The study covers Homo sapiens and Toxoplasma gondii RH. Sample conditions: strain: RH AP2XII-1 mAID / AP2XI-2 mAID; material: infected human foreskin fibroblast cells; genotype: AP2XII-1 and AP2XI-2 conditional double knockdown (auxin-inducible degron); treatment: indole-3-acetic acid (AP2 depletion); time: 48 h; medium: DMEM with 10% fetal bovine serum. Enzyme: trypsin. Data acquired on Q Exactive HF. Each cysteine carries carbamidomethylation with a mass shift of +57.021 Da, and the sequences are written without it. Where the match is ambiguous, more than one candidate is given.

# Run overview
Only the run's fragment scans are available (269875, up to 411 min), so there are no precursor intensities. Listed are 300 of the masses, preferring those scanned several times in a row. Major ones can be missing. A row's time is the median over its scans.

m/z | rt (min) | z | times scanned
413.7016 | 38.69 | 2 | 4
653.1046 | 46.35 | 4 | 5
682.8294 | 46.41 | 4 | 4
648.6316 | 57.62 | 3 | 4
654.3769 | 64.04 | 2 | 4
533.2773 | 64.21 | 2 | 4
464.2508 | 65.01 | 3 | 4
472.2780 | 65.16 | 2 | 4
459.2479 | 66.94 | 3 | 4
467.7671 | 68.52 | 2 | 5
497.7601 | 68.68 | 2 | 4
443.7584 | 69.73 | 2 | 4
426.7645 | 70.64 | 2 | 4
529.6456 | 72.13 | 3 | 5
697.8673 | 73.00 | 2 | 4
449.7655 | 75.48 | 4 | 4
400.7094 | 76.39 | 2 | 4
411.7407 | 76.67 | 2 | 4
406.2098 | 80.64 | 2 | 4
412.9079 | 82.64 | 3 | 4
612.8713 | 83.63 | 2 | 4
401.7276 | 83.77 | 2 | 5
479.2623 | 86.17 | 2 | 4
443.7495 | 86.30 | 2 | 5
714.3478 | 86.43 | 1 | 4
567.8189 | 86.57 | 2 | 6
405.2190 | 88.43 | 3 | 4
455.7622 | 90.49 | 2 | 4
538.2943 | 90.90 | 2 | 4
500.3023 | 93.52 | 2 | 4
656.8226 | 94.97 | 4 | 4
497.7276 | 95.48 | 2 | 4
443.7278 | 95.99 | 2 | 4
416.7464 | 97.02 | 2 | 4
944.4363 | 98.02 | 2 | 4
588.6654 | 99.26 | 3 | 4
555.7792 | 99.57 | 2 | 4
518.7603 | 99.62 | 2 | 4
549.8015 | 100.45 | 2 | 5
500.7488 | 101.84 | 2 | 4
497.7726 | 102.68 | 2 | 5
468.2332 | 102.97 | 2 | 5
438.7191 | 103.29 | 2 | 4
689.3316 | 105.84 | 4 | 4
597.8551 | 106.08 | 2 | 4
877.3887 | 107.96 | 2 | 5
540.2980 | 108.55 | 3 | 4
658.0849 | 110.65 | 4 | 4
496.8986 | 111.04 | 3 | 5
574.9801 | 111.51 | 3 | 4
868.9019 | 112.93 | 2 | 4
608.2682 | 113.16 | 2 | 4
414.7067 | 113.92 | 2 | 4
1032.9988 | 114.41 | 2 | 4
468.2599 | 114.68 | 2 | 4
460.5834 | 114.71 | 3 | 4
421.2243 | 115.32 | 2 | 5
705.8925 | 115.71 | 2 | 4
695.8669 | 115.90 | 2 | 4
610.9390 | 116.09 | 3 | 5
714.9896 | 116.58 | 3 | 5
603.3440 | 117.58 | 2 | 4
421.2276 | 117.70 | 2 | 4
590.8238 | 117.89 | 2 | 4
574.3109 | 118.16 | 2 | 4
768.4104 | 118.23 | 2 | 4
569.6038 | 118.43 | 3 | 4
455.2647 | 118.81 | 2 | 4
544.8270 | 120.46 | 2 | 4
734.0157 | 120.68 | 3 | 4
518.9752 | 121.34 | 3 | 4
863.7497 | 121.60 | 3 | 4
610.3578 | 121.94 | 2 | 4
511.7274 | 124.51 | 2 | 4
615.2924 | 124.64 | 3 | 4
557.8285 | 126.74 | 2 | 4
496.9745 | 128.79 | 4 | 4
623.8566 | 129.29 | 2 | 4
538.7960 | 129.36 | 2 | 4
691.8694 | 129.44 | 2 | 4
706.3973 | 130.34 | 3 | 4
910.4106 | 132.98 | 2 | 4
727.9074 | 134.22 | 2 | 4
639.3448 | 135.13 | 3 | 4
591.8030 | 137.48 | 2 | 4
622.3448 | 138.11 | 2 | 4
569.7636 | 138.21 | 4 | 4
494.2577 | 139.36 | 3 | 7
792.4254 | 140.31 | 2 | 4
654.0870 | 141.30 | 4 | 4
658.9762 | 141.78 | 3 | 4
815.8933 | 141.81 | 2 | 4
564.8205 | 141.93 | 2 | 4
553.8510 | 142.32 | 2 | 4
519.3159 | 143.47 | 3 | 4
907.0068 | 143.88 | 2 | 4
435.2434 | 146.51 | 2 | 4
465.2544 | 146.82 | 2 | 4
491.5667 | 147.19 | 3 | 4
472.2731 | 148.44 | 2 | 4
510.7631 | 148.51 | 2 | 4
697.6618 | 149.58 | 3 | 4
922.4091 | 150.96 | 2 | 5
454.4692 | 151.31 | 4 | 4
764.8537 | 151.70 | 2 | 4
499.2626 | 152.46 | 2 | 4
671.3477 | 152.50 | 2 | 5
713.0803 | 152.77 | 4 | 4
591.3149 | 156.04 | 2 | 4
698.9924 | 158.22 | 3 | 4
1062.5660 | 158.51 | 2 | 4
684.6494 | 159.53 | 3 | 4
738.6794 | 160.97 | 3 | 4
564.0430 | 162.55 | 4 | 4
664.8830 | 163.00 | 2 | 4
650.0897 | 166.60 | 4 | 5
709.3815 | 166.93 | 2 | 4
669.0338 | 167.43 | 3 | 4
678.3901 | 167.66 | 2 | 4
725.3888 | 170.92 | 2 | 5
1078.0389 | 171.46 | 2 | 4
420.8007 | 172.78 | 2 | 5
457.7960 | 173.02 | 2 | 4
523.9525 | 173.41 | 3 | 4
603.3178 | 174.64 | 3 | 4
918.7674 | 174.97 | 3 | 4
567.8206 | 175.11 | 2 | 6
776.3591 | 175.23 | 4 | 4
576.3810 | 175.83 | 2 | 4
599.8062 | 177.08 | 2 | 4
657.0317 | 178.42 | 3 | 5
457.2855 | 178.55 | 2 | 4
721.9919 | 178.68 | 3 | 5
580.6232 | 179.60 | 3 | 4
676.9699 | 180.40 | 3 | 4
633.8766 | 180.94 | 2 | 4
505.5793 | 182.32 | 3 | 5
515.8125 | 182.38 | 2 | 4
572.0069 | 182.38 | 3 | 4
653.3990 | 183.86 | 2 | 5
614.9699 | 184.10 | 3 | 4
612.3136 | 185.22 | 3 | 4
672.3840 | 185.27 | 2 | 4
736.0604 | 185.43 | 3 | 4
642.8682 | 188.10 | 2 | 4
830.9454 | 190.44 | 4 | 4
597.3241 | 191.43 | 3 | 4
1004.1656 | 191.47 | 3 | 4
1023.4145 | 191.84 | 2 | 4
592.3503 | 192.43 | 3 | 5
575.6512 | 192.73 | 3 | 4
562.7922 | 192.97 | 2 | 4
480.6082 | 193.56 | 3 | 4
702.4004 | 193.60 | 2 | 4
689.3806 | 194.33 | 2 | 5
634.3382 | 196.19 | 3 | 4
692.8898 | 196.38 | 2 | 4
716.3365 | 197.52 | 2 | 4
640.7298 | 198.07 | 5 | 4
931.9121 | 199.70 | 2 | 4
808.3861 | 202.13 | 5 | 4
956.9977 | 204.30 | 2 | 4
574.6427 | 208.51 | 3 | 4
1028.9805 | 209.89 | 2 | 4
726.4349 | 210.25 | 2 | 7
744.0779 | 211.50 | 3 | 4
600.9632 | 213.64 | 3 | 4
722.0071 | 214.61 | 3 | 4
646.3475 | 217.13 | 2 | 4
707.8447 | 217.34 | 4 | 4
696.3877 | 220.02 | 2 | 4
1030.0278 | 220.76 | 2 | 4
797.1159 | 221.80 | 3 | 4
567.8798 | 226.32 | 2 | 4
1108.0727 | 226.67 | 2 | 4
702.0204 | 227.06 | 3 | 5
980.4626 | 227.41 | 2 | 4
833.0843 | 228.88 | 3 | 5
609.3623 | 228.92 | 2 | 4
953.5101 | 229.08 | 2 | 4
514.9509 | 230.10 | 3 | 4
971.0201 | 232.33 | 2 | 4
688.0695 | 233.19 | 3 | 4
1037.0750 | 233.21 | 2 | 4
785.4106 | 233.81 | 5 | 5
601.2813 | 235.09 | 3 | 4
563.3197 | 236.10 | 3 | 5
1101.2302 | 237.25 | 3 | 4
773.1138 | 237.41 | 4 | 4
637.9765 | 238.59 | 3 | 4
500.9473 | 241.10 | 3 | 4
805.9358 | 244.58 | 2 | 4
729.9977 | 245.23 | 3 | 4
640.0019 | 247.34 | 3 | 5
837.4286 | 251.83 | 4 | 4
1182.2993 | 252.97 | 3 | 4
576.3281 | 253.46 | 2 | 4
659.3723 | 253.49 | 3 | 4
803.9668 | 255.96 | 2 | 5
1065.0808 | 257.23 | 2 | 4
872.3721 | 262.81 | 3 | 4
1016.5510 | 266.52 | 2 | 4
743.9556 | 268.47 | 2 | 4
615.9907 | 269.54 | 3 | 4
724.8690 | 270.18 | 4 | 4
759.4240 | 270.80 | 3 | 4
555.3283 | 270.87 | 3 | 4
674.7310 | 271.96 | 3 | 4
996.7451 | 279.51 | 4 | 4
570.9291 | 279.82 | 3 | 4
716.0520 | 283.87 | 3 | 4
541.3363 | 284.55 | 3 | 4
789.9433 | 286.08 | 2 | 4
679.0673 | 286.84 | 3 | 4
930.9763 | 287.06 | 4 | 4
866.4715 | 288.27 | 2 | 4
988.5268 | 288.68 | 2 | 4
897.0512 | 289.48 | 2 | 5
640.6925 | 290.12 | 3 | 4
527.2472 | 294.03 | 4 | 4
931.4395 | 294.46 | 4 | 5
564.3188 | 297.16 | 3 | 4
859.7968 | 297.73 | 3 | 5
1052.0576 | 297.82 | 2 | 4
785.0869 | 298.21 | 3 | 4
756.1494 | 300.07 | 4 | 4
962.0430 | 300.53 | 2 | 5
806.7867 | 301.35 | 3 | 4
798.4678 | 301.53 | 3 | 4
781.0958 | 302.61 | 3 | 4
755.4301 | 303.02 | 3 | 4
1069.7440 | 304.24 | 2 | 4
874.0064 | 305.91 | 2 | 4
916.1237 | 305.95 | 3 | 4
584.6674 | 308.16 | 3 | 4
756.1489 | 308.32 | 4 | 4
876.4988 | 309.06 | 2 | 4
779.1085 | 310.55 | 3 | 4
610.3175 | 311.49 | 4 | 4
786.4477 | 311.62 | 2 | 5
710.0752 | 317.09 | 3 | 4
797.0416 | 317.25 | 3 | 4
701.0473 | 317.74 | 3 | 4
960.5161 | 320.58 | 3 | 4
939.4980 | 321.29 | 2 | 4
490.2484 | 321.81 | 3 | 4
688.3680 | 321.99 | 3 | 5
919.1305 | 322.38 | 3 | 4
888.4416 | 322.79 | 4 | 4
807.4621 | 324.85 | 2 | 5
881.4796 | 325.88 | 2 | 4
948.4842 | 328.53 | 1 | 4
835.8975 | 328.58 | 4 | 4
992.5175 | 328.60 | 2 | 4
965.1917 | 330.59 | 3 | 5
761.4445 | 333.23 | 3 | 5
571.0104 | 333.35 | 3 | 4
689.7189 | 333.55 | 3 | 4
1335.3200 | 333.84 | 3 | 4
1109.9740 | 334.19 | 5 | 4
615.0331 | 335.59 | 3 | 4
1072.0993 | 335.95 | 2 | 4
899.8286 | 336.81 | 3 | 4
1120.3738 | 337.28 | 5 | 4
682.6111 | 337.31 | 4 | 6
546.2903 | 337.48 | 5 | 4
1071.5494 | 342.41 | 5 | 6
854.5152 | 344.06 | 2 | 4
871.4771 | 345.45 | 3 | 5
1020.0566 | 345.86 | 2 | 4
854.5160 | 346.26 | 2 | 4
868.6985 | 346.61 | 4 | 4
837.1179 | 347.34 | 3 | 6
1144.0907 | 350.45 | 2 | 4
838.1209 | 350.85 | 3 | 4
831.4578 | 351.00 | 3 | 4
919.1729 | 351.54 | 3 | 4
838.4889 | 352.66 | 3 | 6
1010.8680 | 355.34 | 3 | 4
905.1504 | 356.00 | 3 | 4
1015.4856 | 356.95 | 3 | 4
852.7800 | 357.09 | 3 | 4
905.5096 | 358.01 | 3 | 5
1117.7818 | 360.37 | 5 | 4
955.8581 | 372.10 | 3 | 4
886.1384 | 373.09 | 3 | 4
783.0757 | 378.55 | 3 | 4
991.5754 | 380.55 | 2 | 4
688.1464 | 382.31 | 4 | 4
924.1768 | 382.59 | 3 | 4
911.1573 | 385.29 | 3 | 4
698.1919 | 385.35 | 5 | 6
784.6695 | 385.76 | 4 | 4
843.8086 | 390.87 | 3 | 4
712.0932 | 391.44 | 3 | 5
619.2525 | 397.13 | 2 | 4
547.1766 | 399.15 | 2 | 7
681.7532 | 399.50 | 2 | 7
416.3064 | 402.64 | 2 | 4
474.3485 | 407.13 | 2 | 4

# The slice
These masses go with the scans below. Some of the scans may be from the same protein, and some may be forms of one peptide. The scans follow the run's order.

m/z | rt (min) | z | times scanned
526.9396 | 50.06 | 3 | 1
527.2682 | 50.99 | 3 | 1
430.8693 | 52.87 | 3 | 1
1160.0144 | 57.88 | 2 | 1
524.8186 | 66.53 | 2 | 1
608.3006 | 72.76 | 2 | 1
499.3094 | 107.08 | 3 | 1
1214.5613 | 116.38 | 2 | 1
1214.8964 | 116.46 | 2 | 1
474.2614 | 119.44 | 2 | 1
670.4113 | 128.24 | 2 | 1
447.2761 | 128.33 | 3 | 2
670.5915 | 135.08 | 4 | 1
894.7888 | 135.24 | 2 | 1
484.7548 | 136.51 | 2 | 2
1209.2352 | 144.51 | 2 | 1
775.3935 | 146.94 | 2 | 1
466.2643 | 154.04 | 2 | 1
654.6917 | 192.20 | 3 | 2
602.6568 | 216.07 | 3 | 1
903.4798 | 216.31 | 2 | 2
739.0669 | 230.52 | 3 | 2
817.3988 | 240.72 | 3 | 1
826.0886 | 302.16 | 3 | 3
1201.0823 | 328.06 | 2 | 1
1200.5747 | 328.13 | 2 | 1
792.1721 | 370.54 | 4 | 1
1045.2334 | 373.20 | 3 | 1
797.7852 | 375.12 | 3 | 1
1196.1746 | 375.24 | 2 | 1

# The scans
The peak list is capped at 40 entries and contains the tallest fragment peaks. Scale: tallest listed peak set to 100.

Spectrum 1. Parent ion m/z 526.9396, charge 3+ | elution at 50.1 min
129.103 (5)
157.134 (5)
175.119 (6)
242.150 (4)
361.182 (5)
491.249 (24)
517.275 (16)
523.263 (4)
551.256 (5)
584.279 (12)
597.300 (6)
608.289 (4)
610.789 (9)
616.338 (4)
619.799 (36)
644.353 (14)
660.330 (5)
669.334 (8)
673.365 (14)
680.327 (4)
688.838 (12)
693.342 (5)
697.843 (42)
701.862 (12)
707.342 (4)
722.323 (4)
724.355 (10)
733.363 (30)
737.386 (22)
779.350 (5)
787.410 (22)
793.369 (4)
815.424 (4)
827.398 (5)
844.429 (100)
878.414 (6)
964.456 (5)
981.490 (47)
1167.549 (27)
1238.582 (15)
Ions assigned: 175.119 [y1], 361.182 [y3], 517.275 [y5], 616.338 [y6], 673.365 [y7], 787.410 [y8], 844.429 [y9], 981.490 [y10], 491.249 [y10++], 1167.549 [y12], 584.279 [y12++], 1238.582 [y13], 619.799 [y13++], 669.334 [y14++], 697.843 [y15++], 733.363 [y16++], 242.150 [b3], 827.398 [y9-NH3], 964.456 [y10-NH3], 610.789 [y13-H2O++], 660.330 [y14-H2O++], 688.838 [y15-H2O++], 724.355 [y16-H2O++], 523.263 [b12-NH3++], 157.134 [a2]
Top hit: LAGVAGEHGNGVGVGER
Conf.: almost certain, 99%
Source protein: WD domain, G-beta repeat-containing protein (BN1205_095510, A0A125YVF2, Toxoplasma gondii)

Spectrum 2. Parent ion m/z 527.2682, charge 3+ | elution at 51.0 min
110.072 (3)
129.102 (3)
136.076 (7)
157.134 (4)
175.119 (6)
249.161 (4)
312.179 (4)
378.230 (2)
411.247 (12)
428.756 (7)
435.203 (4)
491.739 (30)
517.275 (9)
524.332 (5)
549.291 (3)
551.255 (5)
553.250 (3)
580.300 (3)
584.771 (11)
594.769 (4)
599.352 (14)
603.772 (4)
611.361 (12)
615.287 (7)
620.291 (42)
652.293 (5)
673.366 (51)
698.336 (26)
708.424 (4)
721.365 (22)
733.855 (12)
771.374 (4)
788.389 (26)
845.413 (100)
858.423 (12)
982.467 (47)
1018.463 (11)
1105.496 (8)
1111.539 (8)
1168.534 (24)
Against scan 1, this peptide measures about 0.99 Da heavier. Recurring here: scan 1's y1, y5 and y7. Moved by the same mass, divided by the ion's charge: that scan's y8 to 788.389, y9 to 845.413, y10 to 982.467, y10++ to 491.739, y12 to 1168.534.
Ions assigned: 175.119 [y1], 517.275 [y5], 673.366 [y7], 788.389 [y8], 845.413 [y9], 982.467 [y10], 491.739 [y10++], 1168.534 [y12], 584.771 [y12++], 620.291 [y13++], 698.336 [y15++], 733.855 [y16++], 157.134 [a2], 110.072 [imm. H]
Top hit: LAGVAGEHGN[Deamidated]GVGVGER
Conf.: almost certain, 99%
Source protein: WD domain, G-beta repeat-containing protein (BN1205_095510, A0A125YVF2, Toxoplasma gondii)

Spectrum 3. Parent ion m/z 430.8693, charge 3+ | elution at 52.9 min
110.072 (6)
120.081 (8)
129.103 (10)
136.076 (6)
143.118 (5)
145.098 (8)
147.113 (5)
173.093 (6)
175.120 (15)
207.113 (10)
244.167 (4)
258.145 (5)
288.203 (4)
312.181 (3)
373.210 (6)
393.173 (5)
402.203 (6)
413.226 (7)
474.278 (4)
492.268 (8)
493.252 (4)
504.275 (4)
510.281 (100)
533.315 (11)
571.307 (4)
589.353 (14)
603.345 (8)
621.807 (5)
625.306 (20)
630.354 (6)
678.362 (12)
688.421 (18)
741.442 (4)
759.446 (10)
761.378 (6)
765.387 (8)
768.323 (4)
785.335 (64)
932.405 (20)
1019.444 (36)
Ions assigned: 175.120 [y1], 312.181 [y2], 413.226 [y3], 510.281 [y4], 625.306 [y5], 785.335 [y6], 393.173 [y6++], 932.405 [y7], 1019.444 [y8], 173.093 [b2], 492.268 [y4-H2O], 493.252 [y4-NH3], 145.098 [a2], 244.167 [a3], 258.145 [int(AVS)], 110.072 [imm. H], 120.081 [imm. F]
Top hit: TAVSFCDPTHR
Conf.: almost certain, 99%
Source protein: WD domain, G-beta repeat-containing protein (BN1205_095510, A0A125YVF2, Toxoplasma gondii)

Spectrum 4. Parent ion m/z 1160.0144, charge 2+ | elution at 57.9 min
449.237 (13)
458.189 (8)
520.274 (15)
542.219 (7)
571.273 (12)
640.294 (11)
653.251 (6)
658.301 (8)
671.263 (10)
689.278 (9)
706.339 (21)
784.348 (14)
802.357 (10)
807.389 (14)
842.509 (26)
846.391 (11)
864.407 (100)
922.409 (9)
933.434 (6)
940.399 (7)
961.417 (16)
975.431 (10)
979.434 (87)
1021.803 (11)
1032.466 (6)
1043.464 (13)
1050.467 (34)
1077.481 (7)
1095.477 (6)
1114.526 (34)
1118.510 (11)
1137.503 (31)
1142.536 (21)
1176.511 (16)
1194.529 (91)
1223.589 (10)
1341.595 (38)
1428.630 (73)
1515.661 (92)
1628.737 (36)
Ions assigned: 449.237 [y5], 520.274 [y6], 706.339 [y8], 807.389 [y9], 864.407 [y10], 979.434 [y11], 1050.467 [y12], 1137.503 [y13], 1194.529 [y14], 1341.595 [y15], 1428.630 [y16], 1515.661 [y17], 1628.737 [y18], 1043.464 [y23++], 689.278 [b8], 802.357 [b9], 846.391 [y10-H2O], 961.417 [y11-H2O], 1032.466 [y12-H2O], 1176.511 [y14-H2O], 542.219 [b7-H2O], 671.263 [b8-H2O], 784.348 [b9-H2O], 458.189 [int(PSGSE)], 571.273 [int(PSGSEL)]
Top hit: SGSPSGSELSSFGSAN[Deamidated]GTGEASGSAK with an M+2 precursor
Conf.: highly likely, 90%
Source protein: WD domain, G-beta repeat-containing protein (BN1205_095510, A0A125YVF2, Toxoplasma gondii)

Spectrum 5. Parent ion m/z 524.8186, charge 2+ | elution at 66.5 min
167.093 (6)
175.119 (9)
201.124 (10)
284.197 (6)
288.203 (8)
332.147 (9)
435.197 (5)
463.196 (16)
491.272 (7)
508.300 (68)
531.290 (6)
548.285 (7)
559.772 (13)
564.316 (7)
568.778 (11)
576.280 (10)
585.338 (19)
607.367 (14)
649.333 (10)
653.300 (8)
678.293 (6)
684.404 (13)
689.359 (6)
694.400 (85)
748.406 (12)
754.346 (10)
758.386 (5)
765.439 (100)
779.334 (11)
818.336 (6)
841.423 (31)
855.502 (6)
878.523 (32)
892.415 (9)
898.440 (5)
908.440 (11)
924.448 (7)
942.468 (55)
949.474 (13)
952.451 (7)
Ions assigned: 175.119 [y1], 508.300 [y4], 607.367 [y5], 694.400 [y6], 765.439 [y7], 878.523 [y8], 284.197 [b3], 491.272 [y4-NH3], 748.406 [y7-NH3]
Top hit: GLLASVPVHR
Conf.: almost certain, 99%
Source protein: WD domain, G-beta repeat-containing protein (BN1205_095510, A0A125YVF2, Toxoplasma gondii)

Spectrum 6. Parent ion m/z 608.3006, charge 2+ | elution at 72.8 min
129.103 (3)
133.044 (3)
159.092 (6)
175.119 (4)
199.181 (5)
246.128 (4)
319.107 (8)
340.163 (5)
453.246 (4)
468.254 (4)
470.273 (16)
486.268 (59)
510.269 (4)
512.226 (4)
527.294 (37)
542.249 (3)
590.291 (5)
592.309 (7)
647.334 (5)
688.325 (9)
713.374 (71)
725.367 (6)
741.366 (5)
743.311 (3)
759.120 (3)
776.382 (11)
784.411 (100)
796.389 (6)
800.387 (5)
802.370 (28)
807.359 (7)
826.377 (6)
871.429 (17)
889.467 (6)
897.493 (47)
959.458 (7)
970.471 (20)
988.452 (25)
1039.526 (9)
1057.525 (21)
Ions assigned: 175.119 [y1], 470.273 [y4], 527.294 [y5], 713.374 [y6], 784.411 [y7], 897.493 [y8], 1057.525 [y9], 319.107 [b3], 453.246 [y4-NH3], 510.269 [y5-NH3], 133.044 [imm. C(cam)], 159.092 [imm. W]
Top hit: SACIAWGPPTR
Conf.: almost certain, 99%
Source protein: WD domain, G-beta repeat-containing protein (BN1205_095510, A0A125YVF2, Toxoplasma gondii)

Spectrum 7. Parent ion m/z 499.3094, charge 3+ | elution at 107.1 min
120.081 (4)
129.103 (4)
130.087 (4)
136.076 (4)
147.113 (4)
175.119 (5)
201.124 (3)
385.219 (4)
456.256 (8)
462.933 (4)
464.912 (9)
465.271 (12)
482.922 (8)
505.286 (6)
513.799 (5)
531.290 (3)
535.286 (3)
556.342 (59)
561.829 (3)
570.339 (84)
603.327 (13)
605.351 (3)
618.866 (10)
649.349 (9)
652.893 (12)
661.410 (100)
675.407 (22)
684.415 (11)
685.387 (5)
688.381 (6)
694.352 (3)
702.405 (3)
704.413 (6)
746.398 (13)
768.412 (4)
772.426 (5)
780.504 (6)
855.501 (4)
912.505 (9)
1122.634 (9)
Ions assigned: 147.113 [y1], 780.504 [y7], 385.219 [b3], 456.256 [b4], 603.327 [b5], 465.271 [b8++], 513.799 [b9++], 570.339 [b10++], 618.866 [b11++], 675.407 [b12++], 129.103 [y1-H2O], 130.087 [y1-NH3], 661.410 [y12-H2O++], 912.505 [b8-NH3], 505.286 [b9-NH3++], 1122.634 [b10-NH3], 561.829 [b10-NH3++], 120.081 [imm. F]
Top hit: RVEAFLGRPLPLK
Conf.: almost certain, 99%
Source protein: WD domain, G-beta repeat-containing protein (BN1205_095510, A0A125YVF2, Toxoplasma gondii)

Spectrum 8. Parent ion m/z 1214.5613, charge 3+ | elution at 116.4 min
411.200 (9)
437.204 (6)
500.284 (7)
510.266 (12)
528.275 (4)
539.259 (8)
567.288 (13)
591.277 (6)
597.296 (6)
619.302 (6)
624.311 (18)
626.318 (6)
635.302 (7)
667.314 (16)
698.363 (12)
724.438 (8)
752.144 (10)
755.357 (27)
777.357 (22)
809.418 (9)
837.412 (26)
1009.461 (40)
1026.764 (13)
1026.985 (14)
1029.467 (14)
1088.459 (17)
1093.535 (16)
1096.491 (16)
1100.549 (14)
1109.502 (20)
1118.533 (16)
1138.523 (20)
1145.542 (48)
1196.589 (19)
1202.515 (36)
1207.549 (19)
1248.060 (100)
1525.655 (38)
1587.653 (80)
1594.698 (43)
Ions assigned: 567.288 [y5], 624.311 [y6], 755.357 [y7], 1088.459 [y9], 1202.515 [y11], 1587.653 [y16], 1248.060 [y25++], 528.275 [b7], 1145.542 [b14], 1594.698 [y17-CH4SO], 411.200 [b6-H2O], 510.266 [b7-H2O], 597.296 [b8-H2O], 500.284 [a7], 539.259 [int(PGQQQ)], 667.314 [int(PGQQQQ)]
Top hit: GLGSGGVSTGDSGLPGQQQQGLAGGAAEGGWM[Oxidation]MGPAHDK with an M+2 precursor
Conf.: about even, 50%
Also possible: GLGSGGVSTGDSGLPGQQQQGLAGGAAEGGWMM[Oxidation]GPAHDK with an M+2 precursor (less likely, 5%); anything else (about even, 45%)
Source protein: WD domain, G-beta repeat-containing protein (BN1205_095510, A0A125YVF2, Toxoplasma gondii), if the peptide is right

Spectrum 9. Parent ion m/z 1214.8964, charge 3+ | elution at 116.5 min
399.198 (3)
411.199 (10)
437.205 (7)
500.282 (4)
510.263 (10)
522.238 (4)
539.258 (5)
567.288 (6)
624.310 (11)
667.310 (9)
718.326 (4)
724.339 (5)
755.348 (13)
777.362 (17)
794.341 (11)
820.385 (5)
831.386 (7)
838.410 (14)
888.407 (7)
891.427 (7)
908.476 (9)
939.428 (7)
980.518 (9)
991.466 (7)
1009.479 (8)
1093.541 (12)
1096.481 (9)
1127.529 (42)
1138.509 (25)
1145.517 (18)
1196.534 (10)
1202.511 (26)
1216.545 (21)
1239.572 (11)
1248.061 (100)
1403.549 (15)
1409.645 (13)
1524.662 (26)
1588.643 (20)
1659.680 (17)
Ions assigned: 399.198 [y3], 567.288 [y5], 624.310 [y6], 755.348 [y7], 1202.511 [y11], 794.341 [y16++], 1248.061 [y25++], 888.407 [b11], 1138.509 [y11-CH4SO], 411.199 [b6-H2O], 510.263 [b7-H2O], 1127.529 [b14-H2O], 539.258 [int(PGQQQ)]
Top hit: GLGSGGVSTGDSGLPGQQQQGLAGGAAEGGWM[Oxidation]MGPAHDK with an M+3 precursor
Conf.: about even, 55%
Also possible: anything else (about even, 45%)
Source protein: WD domain, G-beta repeat-containing protein (BN1205_095510, A0A125YVF2, Toxoplasma gondii), if the peptide is right

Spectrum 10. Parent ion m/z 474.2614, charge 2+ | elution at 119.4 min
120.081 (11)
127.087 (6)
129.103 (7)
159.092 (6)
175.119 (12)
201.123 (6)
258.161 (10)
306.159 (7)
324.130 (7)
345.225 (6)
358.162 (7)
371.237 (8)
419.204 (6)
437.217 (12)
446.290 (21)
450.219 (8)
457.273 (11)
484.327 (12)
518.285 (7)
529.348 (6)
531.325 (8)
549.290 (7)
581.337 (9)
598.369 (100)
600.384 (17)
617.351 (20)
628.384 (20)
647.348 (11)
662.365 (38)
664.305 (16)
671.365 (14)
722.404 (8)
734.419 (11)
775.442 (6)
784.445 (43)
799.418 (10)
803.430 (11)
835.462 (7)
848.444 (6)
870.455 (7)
Ions assigned: 175.119 [y1], 662.365 [y5], 848.444 [y6], 371.237 [y3-CH4SO], 484.327 [y4-CH4SO], 598.369 [y5-CH4SO], 784.445 [y6-CH4SO], 258.161 [a2], 159.092 [imm. W]
Top hit: VWNLLM[Oxidation]R
Conf.: more likely than not, 80%
Also possible: VWDLKMR (less likely, 10%)
Source protein: WD domain, G-beta repeat-containing protein (BN1205_095510, A0A125YVF2, Toxoplasma gondii), if the peptide is right

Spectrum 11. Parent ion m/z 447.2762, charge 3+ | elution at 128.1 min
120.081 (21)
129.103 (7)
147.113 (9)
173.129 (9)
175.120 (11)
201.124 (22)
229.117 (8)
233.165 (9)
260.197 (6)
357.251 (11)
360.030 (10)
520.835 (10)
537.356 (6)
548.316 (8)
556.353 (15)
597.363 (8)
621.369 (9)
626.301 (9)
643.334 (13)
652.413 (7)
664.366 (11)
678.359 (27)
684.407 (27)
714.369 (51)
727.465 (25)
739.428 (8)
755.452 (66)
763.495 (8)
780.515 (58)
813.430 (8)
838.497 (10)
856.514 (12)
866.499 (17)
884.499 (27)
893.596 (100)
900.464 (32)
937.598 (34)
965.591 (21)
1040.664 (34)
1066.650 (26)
Compared with scan 7, the neutral mass is about 156.10 Da lighter. Recurring here: scan 7's y1 and y7. Shifted by that mass, divided by the ion's charge: that scan's b3 to 229.117 (b2 here), b12++ to 597.363 (b11++ here).
Ions assigned: 147.113 [y1], 260.197 [y2], 357.251 [y3], 780.515 [y7], 893.596 [y8], 1040.664 [y9], 520.835 [y9++], 556.353 [y10++], 229.117 [b2], 597.363 [b11++], 129.103 [y1-H2O], 201.124 [a2], 120.081 [imm. F]
Top hit: VEAFLGRPLPLK
Conf.: almost certain, 99%
Source protein: WD domain, G-beta repeat-containing protein (BN1205_095510, A0A125YVF2, Toxoplasma gondii)

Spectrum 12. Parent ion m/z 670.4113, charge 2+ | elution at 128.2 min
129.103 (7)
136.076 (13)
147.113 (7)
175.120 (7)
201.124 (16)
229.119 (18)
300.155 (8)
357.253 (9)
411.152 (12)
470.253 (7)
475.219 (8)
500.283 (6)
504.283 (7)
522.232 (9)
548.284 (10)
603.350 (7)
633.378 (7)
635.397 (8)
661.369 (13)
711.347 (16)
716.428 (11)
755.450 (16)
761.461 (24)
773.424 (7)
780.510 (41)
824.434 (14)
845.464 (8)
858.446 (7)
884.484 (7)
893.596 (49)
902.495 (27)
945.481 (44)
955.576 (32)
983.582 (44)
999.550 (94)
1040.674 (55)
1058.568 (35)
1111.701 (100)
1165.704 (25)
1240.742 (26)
The same neutral mass as scan 11, at another charge and at about the same time. Shared peaks include scan 11's b2, y1, y3, y7 and y8.
Ions assigned: 147.113 [y1], 357.253 [y3], 780.510 [y7], 893.596 [y8], 1111.701 [y10], 1240.742 [y11], 229.119 [b2], 300.155 [b3], 773.424 [b7], 129.103 [y1-H2O], 201.124 [a2]
Top hit: VEAFLGRPLPLK
Conf.: almost certain, 99%
Source protein: WD domain, G-beta repeat-containing protein (BN1205_095510, A0A125YVF2, Toxoplasma gondii)

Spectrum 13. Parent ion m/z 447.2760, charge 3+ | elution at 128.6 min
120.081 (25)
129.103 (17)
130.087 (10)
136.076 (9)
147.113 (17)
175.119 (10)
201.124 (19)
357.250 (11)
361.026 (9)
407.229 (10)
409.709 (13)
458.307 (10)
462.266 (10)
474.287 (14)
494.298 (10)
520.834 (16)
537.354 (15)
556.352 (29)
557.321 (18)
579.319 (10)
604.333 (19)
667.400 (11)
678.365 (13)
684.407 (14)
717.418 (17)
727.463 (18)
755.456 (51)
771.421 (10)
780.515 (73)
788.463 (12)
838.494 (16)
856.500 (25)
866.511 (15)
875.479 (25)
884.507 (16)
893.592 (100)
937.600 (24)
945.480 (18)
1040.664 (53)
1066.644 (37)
Same precursor as scan 11. The peaks in common include scan 11's y1, y3, y7, y8, y9, y9++ and y10++.
Ions assigned: 147.113 [y1], 357.250 [y3], 780.515 [y7], 893.592 [y8], 1040.664 [y9], 520.834 [y9++], 556.352 [y10++], 129.103 [y1-H2O], 130.087 [y1-NH3], 201.124 [a2], 120.081 [imm. F]
Top hit: VEAFLGRPLPLK
Conf.: almost certain, 99%
Source protein: WD domain, G-beta repeat-containing protein (BN1205_095510, A0A125YVF2, Toxoplasma gondii)

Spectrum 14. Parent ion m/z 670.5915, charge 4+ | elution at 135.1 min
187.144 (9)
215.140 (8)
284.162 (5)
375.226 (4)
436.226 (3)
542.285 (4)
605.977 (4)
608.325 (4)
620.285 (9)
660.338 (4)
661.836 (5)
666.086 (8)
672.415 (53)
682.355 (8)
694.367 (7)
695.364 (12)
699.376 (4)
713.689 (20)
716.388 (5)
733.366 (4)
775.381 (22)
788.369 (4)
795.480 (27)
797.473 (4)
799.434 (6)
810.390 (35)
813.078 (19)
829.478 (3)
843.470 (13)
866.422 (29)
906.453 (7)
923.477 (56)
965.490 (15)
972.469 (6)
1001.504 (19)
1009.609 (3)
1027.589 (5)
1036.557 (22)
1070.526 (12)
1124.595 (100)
Ions assigned: 716.388 [y6], 829.478 [y7], 608.325 [y10++], 605.977 [y14+++], 1001.504 [y16++], 713.689 [y17+++], 775.381 [y19+++], 813.078 [y20+++], 699.376 [y6-NH3], 660.338 [b6-H2O], 788.369 [b13-H2O++], 215.140 [a2], 666.086 [prec-H2O++++]
Top hit: ELLGQHGEWREEEKELQQEALK
Conf.: highly likely, 90%
Source protein: WD domain, G-beta repeat-containing protein (BN1205_095510, A0A125YVF2, Toxoplasma gondii)

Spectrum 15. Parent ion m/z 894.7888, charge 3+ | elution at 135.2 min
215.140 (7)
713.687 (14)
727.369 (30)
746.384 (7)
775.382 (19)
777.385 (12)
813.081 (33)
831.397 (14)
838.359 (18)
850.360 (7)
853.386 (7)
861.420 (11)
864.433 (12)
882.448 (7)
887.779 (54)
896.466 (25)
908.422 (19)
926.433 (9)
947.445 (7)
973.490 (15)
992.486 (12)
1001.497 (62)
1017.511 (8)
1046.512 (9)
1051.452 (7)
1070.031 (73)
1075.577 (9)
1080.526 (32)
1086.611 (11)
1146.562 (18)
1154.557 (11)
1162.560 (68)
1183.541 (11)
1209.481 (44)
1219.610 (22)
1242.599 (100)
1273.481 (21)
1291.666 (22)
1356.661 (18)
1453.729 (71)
Ions assigned: 1086.611 [y9], 1001.497 [y16++], 1070.031 [y17++], 1162.560 [y19++], 775.382 [y19+++], 813.081 [y20+++], 864.433 [b8], 861.420 [b14++], 1046.512 [b17++], 992.486 [y16-H2O++], 973.490 [b16-H2O++], 215.140 [a2], 887.779 [prec-H2O+++]
Top hit: ELLGQHGEWREEEKELQQEALK with an M+3 precursor
Conf.: highly likely, 90%
Source protein: WD domain, G-beta repeat-containing protein (BN1205_095510, A0A125YVF2, Toxoplasma gondii)

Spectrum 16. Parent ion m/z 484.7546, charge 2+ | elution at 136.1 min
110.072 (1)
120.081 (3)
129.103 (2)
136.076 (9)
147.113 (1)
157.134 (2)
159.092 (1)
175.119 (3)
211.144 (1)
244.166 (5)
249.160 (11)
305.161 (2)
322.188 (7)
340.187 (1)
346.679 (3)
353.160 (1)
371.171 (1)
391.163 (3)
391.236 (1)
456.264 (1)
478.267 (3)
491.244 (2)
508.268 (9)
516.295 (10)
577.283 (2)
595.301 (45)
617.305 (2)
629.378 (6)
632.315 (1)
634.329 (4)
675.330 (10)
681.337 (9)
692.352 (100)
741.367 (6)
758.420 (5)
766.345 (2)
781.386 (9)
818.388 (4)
Ions assigned: 175.119 [y1], 322.188 [y2], 508.268 [y3], 595.301 [y4], 692.352 [y5], 346.679 [y5++], 305.161 [y2-NH3], 491.244 [y3-NH3], 577.283 [y4-H2O], 675.330 [y5-NH3], 249.160 [a2], 211.144 [int(IP)], 353.160 [int(PSW-H2O)], 371.171 [int(PSW)], 120.081 [imm. F], 136.076 [imm. Y], 159.092 [imm. W]
Top hit: YIPSWFR
Conf.: almost certain, 99%
Source protein: WD domain, G-beta repeat-containing protein (BN1205_095510, A0A125YVF2, Toxoplasma gondii)

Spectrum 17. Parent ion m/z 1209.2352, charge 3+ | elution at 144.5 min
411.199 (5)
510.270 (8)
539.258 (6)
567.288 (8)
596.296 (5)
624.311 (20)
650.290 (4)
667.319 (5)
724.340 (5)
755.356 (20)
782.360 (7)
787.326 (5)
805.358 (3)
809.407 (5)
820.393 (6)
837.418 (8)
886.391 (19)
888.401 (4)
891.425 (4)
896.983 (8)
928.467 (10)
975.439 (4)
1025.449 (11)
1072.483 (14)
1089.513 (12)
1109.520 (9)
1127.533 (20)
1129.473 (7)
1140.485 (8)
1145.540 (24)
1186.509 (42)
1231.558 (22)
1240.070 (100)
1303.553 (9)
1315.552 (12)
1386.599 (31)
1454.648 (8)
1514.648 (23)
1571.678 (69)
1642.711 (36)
Ions assigned: 567.288 [y5], 624.311 [y6], 755.356 [y7], 886.391 [y8], 1072.483 [y9], 1129.473 [y10], 1186.509 [y11], 1315.552 [y12], 1386.599 [y13], 1514.648 [y15], 1571.678 [y16], 1642.711 [y17], 1240.070 [y25++], 1454.648 [y30++], 888.401 [b11], 975.439 [b12], 1145.540 [b14], 1231.558 [y25-NH3++], 411.199 [b6-H2O], 510.270 [b7-H2O], 1127.533 [b14-H2O], 539.258 [int(PGQQQ)], 667.319 [int(PGQQQQ)]
Top hit: GLGSGGVSTGDSGLPGQQQQGLAGGAAEGGWMMGPAHDK with an M+2 precursor
Conf.: highly likely, 90%
Source protein: WD domain, G-beta repeat-containing protein (BN1205_095510, A0A125YVF2, Toxoplasma gondii)

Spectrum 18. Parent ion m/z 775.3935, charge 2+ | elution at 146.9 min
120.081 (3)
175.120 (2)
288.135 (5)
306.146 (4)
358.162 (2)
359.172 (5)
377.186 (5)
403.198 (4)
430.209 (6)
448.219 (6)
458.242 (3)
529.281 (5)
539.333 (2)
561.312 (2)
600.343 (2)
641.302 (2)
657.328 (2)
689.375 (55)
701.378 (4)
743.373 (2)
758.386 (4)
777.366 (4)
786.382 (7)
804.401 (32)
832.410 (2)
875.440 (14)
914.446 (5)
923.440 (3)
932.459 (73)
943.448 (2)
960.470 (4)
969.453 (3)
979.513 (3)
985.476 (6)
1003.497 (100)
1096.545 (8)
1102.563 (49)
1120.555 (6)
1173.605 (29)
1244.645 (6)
Ions assigned: 175.120 [y1], 561.312 [y4], 689.375 [y6], 804.401 [y7], 875.440 [y8], 932.459 [y9], 1003.497 [y10], 1102.563 [y11], 1173.605 [y12], 1244.645 [y13], 306.146 [b3], 377.186 [b4], 448.219 [b5], 914.446 [y9-H2O], 288.135 [b3-H2O], 359.172 [b4-H2O], 430.209 [b5-H2O], 529.281 [b6-H2O], 458.242 [int(ASLW)], 120.081 [imm. F]
Top hit: ASFAAVAGAN[Deamidated]GASLWR
Conf.: almost certain, 99%
Source protein: WD domain, G-beta repeat-containing protein (BN1205_095510, A0A125YVF2, Toxoplasma gondii)

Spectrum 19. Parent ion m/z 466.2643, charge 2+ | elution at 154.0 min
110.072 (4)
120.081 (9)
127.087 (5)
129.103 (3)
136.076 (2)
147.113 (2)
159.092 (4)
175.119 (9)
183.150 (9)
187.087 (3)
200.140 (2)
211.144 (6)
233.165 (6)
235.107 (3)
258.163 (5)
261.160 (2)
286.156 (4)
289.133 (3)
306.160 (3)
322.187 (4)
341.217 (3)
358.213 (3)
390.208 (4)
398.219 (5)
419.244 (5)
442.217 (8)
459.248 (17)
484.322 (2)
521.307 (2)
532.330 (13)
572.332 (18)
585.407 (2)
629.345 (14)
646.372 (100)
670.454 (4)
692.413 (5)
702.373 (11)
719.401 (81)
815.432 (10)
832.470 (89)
Ions assigned: 175.119 [y1], 306.160 [y2], 419.244 [y3], 532.330 [y4], 646.372 [y5], 286.156 [b2], 289.133 [y2-NH3], 629.345 [y5-NH3], 815.432 [y6-NH3], 258.163 [a2], 341.217 [int(NLL)], 159.092 [imm. W]
Top hit: VWNLLMR
Conf.: almost certain, 99%
Source protein: WD domain, G-beta repeat-containing protein (BN1205_095510, A0A125YVF2, Toxoplasma gondii)

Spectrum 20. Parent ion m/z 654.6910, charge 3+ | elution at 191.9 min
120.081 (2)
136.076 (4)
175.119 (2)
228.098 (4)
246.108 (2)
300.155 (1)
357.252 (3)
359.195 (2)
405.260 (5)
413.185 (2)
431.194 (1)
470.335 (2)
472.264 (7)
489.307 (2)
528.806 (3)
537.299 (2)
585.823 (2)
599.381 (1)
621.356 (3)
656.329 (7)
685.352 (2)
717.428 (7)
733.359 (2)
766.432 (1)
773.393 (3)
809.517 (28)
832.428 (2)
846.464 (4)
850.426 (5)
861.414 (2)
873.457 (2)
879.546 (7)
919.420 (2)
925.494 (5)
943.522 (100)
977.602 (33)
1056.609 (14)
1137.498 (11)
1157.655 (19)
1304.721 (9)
Ions assigned: 175.119 [y1], 717.428 [y6], 846.464 [y7], 943.522 [y8], 472.264 [y8++], 1056.609 [y9], 528.806 [y9++], 1157.655 [y10], 1304.721 [y11], 246.108 [b3], 359.195 [b4], 228.098 [b3-H2O], 300.155 [int(VEA)], 120.081 [imm. F]
Top hit: SSALVEAFTLPESEVVKR
Conf.: almost certain, 99%
Source protein: WD domain, G-beta repeat-containing protein (BN1205_095510, A0A125YVF2, Toxoplasma gondii)

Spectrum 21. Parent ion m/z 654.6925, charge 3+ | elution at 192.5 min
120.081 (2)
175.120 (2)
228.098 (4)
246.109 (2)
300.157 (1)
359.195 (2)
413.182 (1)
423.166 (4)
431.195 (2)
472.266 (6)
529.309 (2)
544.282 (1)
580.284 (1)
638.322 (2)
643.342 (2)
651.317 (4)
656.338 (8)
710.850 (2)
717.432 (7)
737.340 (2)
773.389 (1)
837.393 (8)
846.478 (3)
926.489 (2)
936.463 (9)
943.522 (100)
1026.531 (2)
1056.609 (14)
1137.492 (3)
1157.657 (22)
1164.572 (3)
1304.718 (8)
Same precursor as scan 20. Recurring here: that scan's y1, y6, y7, y8, y8++, y9, y10 and y11.
Ions assigned: 175.120 [y1], 717.432 [y6], 846.478 [y7], 943.522 [y8], 472.266 [y8++], 1056.609 [y9], 1157.657 [y10], 1304.718 [y11], 246.109 [b3], 359.195 [b4], 926.489 [y8-NH3], 228.098 [b3-H2O], 300.157 [int(VEA)], 120.081 [imm. F]
Top hit: SSALVEAFTLPESEVVKR
Conf.: almost certain, 99%
Source protein: WD domain, G-beta repeat-containing protein (BN1205_095510, A0A125YVF2, Toxoplasma gondii)

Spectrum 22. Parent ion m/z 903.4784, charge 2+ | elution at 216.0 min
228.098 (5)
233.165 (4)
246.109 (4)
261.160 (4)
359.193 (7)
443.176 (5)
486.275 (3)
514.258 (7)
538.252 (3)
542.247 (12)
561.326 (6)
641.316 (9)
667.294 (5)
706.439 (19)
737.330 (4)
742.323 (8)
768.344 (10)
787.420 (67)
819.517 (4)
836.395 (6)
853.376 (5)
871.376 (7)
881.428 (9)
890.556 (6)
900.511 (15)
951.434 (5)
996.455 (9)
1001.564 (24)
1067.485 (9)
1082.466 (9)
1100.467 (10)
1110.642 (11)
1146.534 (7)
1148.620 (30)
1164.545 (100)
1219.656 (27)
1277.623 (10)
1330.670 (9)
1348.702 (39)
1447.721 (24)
Relative to scan 20, this peptide measures about 156.11 Da lighter. Recurring here: that scan's b3 and b4. Shifted by that mass: that scan's y6 to 561.326 (y5 here), y8 to 787.420 (y7 here), y9 to 900.511 (y8 here), y11 to 1148.620 (y10 here).
Ions assigned: 561.326 [y5], 787.420 [y7], 900.511 [y8], 1148.620 [y10], 1219.656 [y11], 1348.702 [y12], 246.109 [b3], 359.193 [b4], 228.098 [b3-H2O], 443.176 [int(PESE)], 542.247 [int(PESEV)], 641.316 [int(PESEVV)]
Top hit: SSALVEAFTLPESEVVK
Conf.: highly likely, 90%
Source protein: WD domain, G-beta repeat-containing protein (BN1205_095510, A0A125YVF2, Toxoplasma gondii)

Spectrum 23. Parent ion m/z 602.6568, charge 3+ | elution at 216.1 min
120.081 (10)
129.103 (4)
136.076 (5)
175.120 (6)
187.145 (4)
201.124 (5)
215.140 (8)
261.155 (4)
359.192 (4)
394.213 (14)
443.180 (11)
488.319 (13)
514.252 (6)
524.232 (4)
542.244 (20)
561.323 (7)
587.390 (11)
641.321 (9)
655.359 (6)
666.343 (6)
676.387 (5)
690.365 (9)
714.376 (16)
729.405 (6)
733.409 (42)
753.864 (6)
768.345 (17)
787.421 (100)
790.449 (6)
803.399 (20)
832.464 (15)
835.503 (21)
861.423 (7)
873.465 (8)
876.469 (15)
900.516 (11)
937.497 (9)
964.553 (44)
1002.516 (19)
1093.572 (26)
The same neutral mass as scan 22, in a different charge state and at about the same time. Recurring here: scan 22's b4, y5 and y7.
Ions assigned: 561.323 [y5], 690.365 [y6], 787.421 [y7], 394.213 [y7++], 359.192 [b4], 129.103 [y1-H2O], 666.343 [y12-NH3++], 443.180 [int(PESE)], 542.244 [int(PESEV)], 120.081 [imm. F]
Top hit: SSALVEAFTLPESEVVK
Conf.: highly likely, 90%
Source protein: WD domain, G-beta repeat-containing protein (BN1205_095510, A0A125YVF2, Toxoplasma gondii)

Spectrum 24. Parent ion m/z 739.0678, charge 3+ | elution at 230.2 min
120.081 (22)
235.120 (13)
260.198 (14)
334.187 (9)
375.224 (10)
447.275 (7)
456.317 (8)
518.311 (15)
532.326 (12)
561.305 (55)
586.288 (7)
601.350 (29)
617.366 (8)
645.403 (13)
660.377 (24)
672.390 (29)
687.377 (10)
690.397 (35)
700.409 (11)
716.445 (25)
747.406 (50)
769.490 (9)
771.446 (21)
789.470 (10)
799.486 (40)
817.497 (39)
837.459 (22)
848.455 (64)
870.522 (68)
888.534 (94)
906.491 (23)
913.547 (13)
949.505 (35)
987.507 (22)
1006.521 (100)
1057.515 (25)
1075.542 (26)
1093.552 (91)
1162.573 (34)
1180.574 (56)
Ions assigned: 260.198 [y2], 375.224 [y3], 561.305 [y4], 660.377 [y5], 747.406 [y6], 848.455 [y7], 949.505 [y8], 1006.521 [y9], 1093.552 [y10], 1180.574 [y11], 532.326 [b5], 645.403 [b6], 716.445 [b7], 817.497 [b8], 888.534 [b9], 518.311 [b10++], 1075.542 [y10-H2O], 1162.573 [y11-H2O], 799.486 [b8-H2O], 870.522 [b9-H2O], 235.120 [int(PH)], 334.187 [int(VPH)], 447.275 [int(PHVL)], 120.081 [imm. F]
Top hit: VVPHVLATAFSSGTTSVWDLK
Conf.: almost certain, 99%
Source protein: WD domain, G-beta repeat-containing protein (BN1205_095510, A0A125YVF2, Toxoplasma gondii)

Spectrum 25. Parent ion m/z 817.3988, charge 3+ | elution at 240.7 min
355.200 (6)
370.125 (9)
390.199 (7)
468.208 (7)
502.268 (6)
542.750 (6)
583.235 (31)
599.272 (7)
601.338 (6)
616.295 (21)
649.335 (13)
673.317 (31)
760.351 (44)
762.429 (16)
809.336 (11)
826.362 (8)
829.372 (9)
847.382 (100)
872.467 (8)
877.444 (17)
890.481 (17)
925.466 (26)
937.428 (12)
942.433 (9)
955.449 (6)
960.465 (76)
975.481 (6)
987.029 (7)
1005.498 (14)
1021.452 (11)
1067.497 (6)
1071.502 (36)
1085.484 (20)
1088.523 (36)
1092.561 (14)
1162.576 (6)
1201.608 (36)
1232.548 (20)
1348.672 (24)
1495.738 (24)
Ions assigned: 390.199 [y3], 616.295 [y5], 673.317 [y6], 760.351 [y7], 847.382 [y8], 960.465 [y9], 1088.523 [y10], 1201.608 [y11], 1348.672 [y12], 1495.738 [y13], 925.466 [y16++], 599.272 [y5-NH3], 829.372 [y8-H2O], 1071.502 [y10-NH3], 370.125 [b3-NH3], 468.208 [b4-H2O], 583.235 [b5-H2O], 809.336 [b7-H2O], 937.428 [b8-H2O], 1085.484 [b9-NH3], 542.750 [b9-H2O++], 1232.548 [b10-NH3], 355.200 [int(PEK)], 502.268 [int(PEKF)], 649.335 [int(PEKFF)]
Top hit: QEEVDPEKFFLQLSSGPENEK
Conf.: almost certain, 99%
Source protein: WD domain, G-beta repeat-containing protein (BN1205_095510, A0A125YVF2, Toxoplasma gondii)

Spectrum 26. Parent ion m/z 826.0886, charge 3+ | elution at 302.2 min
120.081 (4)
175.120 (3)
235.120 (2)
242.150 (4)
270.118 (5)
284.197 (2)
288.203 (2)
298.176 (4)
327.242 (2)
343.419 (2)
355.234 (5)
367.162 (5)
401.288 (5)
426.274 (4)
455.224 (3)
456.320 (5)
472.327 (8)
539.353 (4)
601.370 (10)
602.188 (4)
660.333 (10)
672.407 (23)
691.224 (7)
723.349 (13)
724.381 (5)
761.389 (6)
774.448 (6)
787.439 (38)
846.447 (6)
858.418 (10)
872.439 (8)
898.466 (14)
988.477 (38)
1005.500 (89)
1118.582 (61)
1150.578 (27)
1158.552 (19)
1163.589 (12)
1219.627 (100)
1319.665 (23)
Ions assigned: 175.120 [y1], 288.203 [y2], 401.288 [y3], 472.327 [y4], 601.370 [y5], 672.407 [y6], 787.439 [y7], 1005.500 [y8], 1118.582 [y9], 1219.627 [y10], 242.150 [b3], 355.234 [b4], 539.353 [b6], 1158.552 [b13], 988.477 [y8-NH3], 327.242 [a4], 284.197 [int(LGL)]
Top hit: ALGLLAGGM[Oxidation]ADGDVTLW[Dioxidation]DAEAILR
Conf.: highly likely, 90%
Source protein: WD domain, G-beta repeat-containing protein (BN1205_095510, A0A125YVF2, Toxoplasma gondii)

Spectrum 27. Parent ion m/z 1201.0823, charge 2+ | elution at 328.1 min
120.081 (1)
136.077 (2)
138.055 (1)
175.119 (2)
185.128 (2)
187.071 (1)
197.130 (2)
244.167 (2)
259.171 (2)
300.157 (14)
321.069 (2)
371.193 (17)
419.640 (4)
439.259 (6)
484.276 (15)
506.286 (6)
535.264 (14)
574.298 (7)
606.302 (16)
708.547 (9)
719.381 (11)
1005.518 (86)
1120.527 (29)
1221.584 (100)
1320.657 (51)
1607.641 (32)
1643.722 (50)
Ions assigned: 175.119 [y1], 535.264 [y4], 606.302 [y5], 719.381 [y6], 1005.518 [y9], 1120.527 [y10], 1221.584 [y11], 1320.657 [y12], 1643.722 [y14], 187.071 [b2], 300.157 [b3], 371.193 [b4], 484.276 [b5], 185.128 [int(AL)], 321.069 [int(CC)], 136.077 [imm. Y]
Top hit: DALALLCCYVTDGTQLASLCR with an M+1 precursor
Conf.: almost certain, 99%
Source protein: WD domain, G-beta repeat-containing protein (BN1205_095510, A0A125YVF2, Toxoplasma gondii)

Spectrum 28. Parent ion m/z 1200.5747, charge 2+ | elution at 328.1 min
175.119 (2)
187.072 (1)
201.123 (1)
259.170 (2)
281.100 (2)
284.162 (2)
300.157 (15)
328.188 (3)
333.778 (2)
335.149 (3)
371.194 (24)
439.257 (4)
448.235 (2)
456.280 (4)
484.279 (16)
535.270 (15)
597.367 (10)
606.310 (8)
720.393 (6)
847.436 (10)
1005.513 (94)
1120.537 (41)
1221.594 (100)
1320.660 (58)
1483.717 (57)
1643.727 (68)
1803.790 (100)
Ions assigned: 175.119 [y1], 335.149 [y2], 448.235 [y3], 535.270 [y4], 606.310 [y5], 847.436 [y7], 1005.513 [y9], 1120.537 [y10], 1221.594 [y11], 1320.660 [y12], 1483.717 [y13], 1643.727 [y14], 1803.790 [y15], 187.072 [b2], 300.157 [b3], 371.194 [b4], 484.279 [b5], 597.367 [b6], 456.280 [a5], 201.123 [int(VT)]
Top hit: DALALLCCYVTDGTQLASLCR
Conf.: almost certain, 99%
Source protein: WD domain, G-beta repeat-containing protein (BN1205_095510, A0A125YVF2, Toxoplasma gondii)

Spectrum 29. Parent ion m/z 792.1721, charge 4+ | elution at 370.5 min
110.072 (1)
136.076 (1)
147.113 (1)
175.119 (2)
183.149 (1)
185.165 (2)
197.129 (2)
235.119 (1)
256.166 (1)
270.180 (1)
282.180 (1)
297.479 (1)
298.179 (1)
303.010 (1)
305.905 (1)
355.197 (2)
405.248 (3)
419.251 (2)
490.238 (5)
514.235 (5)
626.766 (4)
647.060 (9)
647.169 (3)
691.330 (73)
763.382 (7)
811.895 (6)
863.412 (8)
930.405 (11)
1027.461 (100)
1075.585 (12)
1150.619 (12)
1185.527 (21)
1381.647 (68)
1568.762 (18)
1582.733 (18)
Ions assigned: 175.119 [y1], 490.238 [y3], 930.405 [y7], 1027.461 [y8], 514.235 [y8++], 1185.527 [y10], 1381.647 [y12], 691.330 [y12++], 811.895 [y15++], 270.180 [b3], 185.165 [a2], 197.129 [int(VP)], 235.119 [int(PH)], 256.166 [int(IAA)], 282.180 [int(PAL)], 355.197 [int(PVSA)], 110.072 [imm. H], 136.076 [imm. Y]
Top hit: LVGYVILEDFPALIAAVPVSAPHSSEPW[Dioxidation]R
Conf.: about even, 40%
Also possible: anything else (about even, 60%)
Source protein: WD domain, G-beta repeat-containing protein (BN1205_095510, A0A125YVF2, Toxoplasma gondii), if the peptide is right

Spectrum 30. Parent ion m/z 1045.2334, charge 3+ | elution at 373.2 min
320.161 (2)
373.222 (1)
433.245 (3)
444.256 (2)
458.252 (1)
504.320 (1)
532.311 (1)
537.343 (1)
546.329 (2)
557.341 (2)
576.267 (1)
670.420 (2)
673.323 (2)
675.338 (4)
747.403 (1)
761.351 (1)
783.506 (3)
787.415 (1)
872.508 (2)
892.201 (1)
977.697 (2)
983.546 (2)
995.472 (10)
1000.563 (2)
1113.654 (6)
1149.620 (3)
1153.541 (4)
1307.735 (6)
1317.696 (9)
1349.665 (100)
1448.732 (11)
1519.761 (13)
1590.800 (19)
Ions assigned: 458.252 [y3], 761.351 [y6], 995.472 [y8], 1153.541 [y10], 1349.665 [y12], 675.338 [y12++], 1448.732 [y13], 1519.761 [y14], 1590.800 [y15], 433.245 [b4], 532.311 [b5], 1149.620 [b10], 1317.696 [b12], 504.320 [a5], 320.161 [int(VGY)], 537.343 [int(PALIAA)]
Top hit: LVGYVILEDFPALIAAVPVSAPHSSEPWR
Conf.: highly likely, 90%
Source protein: WD domain, G-beta repeat-containing protein (BN1205_095510, A0A125YVF2, Toxoplasma gondii)

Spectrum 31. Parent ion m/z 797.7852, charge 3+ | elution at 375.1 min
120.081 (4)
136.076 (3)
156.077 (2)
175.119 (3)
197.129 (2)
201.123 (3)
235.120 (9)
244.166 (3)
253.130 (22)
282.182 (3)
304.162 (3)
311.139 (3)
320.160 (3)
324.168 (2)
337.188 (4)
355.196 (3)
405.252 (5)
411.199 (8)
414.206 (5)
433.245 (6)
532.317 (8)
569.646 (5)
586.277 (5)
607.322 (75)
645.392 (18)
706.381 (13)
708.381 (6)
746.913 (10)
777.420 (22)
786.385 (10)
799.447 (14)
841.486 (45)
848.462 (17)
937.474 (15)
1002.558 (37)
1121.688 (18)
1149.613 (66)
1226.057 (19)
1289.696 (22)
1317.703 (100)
Relative to scan 30, the neutral mass is about 742.34 Da lighter. Recurring here: scan 30's b4, b5, b10 and b12. Moved by the same mass, divided by the ion's charge: scan 30's y8 to 253.130 (y2 here), y10 to 411.199 (y4 here), y12 to 607.322 (y6 here), y12++ to 304.162 (y6++ here), y13 to 706.381 (y7 here).
Ions assigned: 156.077 [y1], 253.130 [y2], 324.168 [y3], 411.199 [y4], 607.322 [y6], 304.162 [y6++], 706.381 [y7], 777.420 [y8], 848.462 [y9], 433.245 [b4], 532.317 [b5], 645.392 [b6], 1002.558 [b9], 1149.613 [b10], 1317.703 [b12], 235.120 [y2-H2O], 405.252 [a4], 197.129 [int(VP)], 282.182 [int(PAL)], 320.160 [int(VGY)], 355.196 [int(PVSA)], 120.081 [imm. F], 136.076 [imm. Y]
Top hit: LVGYVILEDFPALIAAVPVSAPH
Conf.: almost certain, 99%
Source protein: WD domain, G-beta repeat-containing protein (BN1205_095510, A0A125YVF2, Toxoplasma gondii)

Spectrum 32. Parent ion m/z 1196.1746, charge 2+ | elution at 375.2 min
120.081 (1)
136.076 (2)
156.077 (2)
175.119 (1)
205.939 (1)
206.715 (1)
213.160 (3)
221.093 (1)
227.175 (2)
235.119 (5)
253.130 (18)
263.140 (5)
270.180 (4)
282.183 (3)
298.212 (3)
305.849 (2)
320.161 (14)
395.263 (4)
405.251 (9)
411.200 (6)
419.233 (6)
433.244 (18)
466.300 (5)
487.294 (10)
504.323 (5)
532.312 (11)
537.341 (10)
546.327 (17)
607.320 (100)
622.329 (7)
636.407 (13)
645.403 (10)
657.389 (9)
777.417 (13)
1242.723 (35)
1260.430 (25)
Same neutral mass as scan 31, at another charge and at about the same time. Recurring here: that scan's b4, b5, b6, y1, y2, y4, y6 and y8.
Ions assigned: 156.077 [y1], 253.130 [y2], 411.200 [y4], 607.320 [y6], 777.417 [y8], 1242.723 [y13], 213.160 [b2], 270.180 [b3], 433.244 [b4], 532.312 [b5], 645.403 [b6], 235.119 [y2-H2O], 405.251 [a4], 221.093 [int(GY)], 227.175 [int(IL)], 263.140 [int(YV)], 282.183 [int(PAL)], 298.212 [int(ALI)], 320.161 [int(VGY)], 395.263 [int(PALI)], 466.300 [int(PALIA)], 537.341 [int(PALIAA)], 120.081 [imm. F], 136.076 [imm. Y]
Top hit: LVGYVILEDFPALIAAVPVSAPH
Conf.: almost certain, 99%
Source protein: WD domain, G-beta repeat-containing protein (BN1205_095510, A0A125YVF2, Toxoplasma gondii)

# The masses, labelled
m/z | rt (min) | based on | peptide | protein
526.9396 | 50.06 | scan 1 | LAGVAGEHGNGVGVGER | WD domain, G-beta repeat-containing protein (A0A125YVF2)
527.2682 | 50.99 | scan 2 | LAGVAGEHGN[Deamidated]GVGVGER | WD domain, G-beta repeat-containing protein (A0A125YVF2)
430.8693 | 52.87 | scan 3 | TAVSFCDPTHR | WD domain, G-beta repeat-containing protein (A0A125YVF2)
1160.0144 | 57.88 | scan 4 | SGSPSGSELSSFGSAN[Deamidated]GTGEASGSAK with an M+2 precursor | WD domain, G-beta repeat-containing protein (A0A125YVF2)
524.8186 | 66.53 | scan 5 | GLLASVPVHR | WD domain, G-beta repeat-containing protein (A0A125YVF2)
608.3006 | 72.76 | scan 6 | SACIAWGPPTR | WD domain, G-beta repeat-containing protein (A0A125YVF2)
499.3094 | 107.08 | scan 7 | RVEAFLGRPLPLK | WD domain, G-beta repeat-containing protein (A0A125YVF2)
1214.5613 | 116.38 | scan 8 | GLGSGGVSTGDSGLPGQQQQGLAGGAAEGGWM[Oxidation]MGPAHDK with an M+2 precursor (uncertain) | WD domain, G-beta repeat-containing protein (A0A125YVF2), if the peptide is right
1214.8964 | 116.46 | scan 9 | GLGSGGVSTGDSGLPGQQQQGLAGGAAEGGWM[Oxidation]MGPAHDK with an M+3 precursor (uncertain) | WD domain, G-beta repeat-containing protein (A0A125YVF2), if the peptide is right
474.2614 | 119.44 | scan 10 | VWNLLM[Oxidation]R (uncertain) | WD domain, G-beta repeat-containing protein (A0A125YVF2), if the peptide is right
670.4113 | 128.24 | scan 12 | VEAFLGRPLPLK | WD domain, G-beta repeat-containing protein (A0A125YVF2)
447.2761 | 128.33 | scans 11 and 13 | VEAFLGRPLPLK | WD domain, G-beta repeat-containing protein (A0A125YVF2)
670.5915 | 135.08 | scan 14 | ELLGQHGEWREEEKELQQEALK | WD domain, G-beta repeat-containing protein (A0A125YVF2)
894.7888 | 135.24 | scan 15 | ELLGQHGEWREEEKELQQEALK with an M+3 precursor | WD domain, G-beta repeat-containing protein (A0A125YVF2)
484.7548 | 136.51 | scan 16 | YIPSWFR | WD domain, G-beta repeat-containing protein (A0A125YVF2)
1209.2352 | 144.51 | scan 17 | GLGSGGVSTGDSGLPGQQQQGLAGGAAEGGWMMGPAHDK with an M+2 precursor | WD domain, G-beta repeat-containing protein (A0A125YVF2)
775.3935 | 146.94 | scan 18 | ASFAAVAGAN[Deamidated]GASLWR | WD domain, G-beta repeat-containing protein (A0A125YVF2)
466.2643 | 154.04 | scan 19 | VWNLLMR | WD domain, G-beta repeat-containing protein (A0A125YVF2)
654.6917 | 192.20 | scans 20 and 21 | SSALVEAFTLPESEVVKR | WD domain, G-beta repeat-containing protein (A0A125YVF2)
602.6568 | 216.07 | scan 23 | SSALVEAFTLPESEVVK | WD domain, G-beta repeat-containing protein (A0A125YVF2)
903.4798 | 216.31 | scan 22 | SSALVEAFTLPESEVVK | WD domain, G-beta repeat-containing protein (A0A125YVF2)
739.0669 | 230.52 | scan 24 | VVPHVLATAFSSGTTSVWDLK | WD domain, G-beta repeat-containing protein (A0A125YVF2)
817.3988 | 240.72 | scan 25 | QEEVDPEKFFLQLSSGPENEK | WD domain, G-beta repeat-containing protein (A0A125YVF2)
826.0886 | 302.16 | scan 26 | ALGLLAGGM[Oxidation]ADGDVTLW[Dioxidation]DAEAILR | WD domain, G-beta repeat-containing protein (A0A125YVF2)
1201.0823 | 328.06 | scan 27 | DALALLCCYVTDGTQLASLCR with an M+1 precursor | WD domain, G-beta repeat-containing protein (A0A125YVF2)
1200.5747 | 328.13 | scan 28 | DALALLCCYVTDGTQLASLCR | WD domain, G-beta repeat-containing protein (A0A125YVF2)
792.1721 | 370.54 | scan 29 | LVGYVILEDFPALIAAVPVSAPHSSEPW[Dioxidation]R (only a guess) | WD domain, G-beta repeat-containing protein (A0A125YVF2), if the peptide is right
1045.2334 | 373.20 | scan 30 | LVGYVILEDFPALIAAVPVSAPHSSEPWR | WD domain, G-beta repeat-containing protein (A0A125YVF2)
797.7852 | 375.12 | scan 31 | LVGYVILEDFPALIAAVPVSAPH | WD domain, G-beta repeat-containing protein (A0A125YVF2)
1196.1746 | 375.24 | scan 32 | LVGYVILEDFPALIAAVPVSAPH | WD domain, G-beta repeat-containing protein (A0A125YVF2)

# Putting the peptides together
- Scans 1, 2, 3, 4, 5, 6, 7, 11, 12, 13, 14, 15, 16, 17, 18, 19, 20, 21, 22, 23, 24, 25, 26, 27, 28, 30, 31 and 32: 20 peptides of WD domain, G-beta repeat-containing protein (BN1205_095510, A0A125YVF2, Toxoplasma gondii). These scans cover residues 9-19, 98-174, 240-260, 264-274, 413-458, 512-533, 571-577, 584-613, 720-740, 856-871 and 888-937 of its 1585 residues. Scans 8, 9, 10 and 29 may belong here too.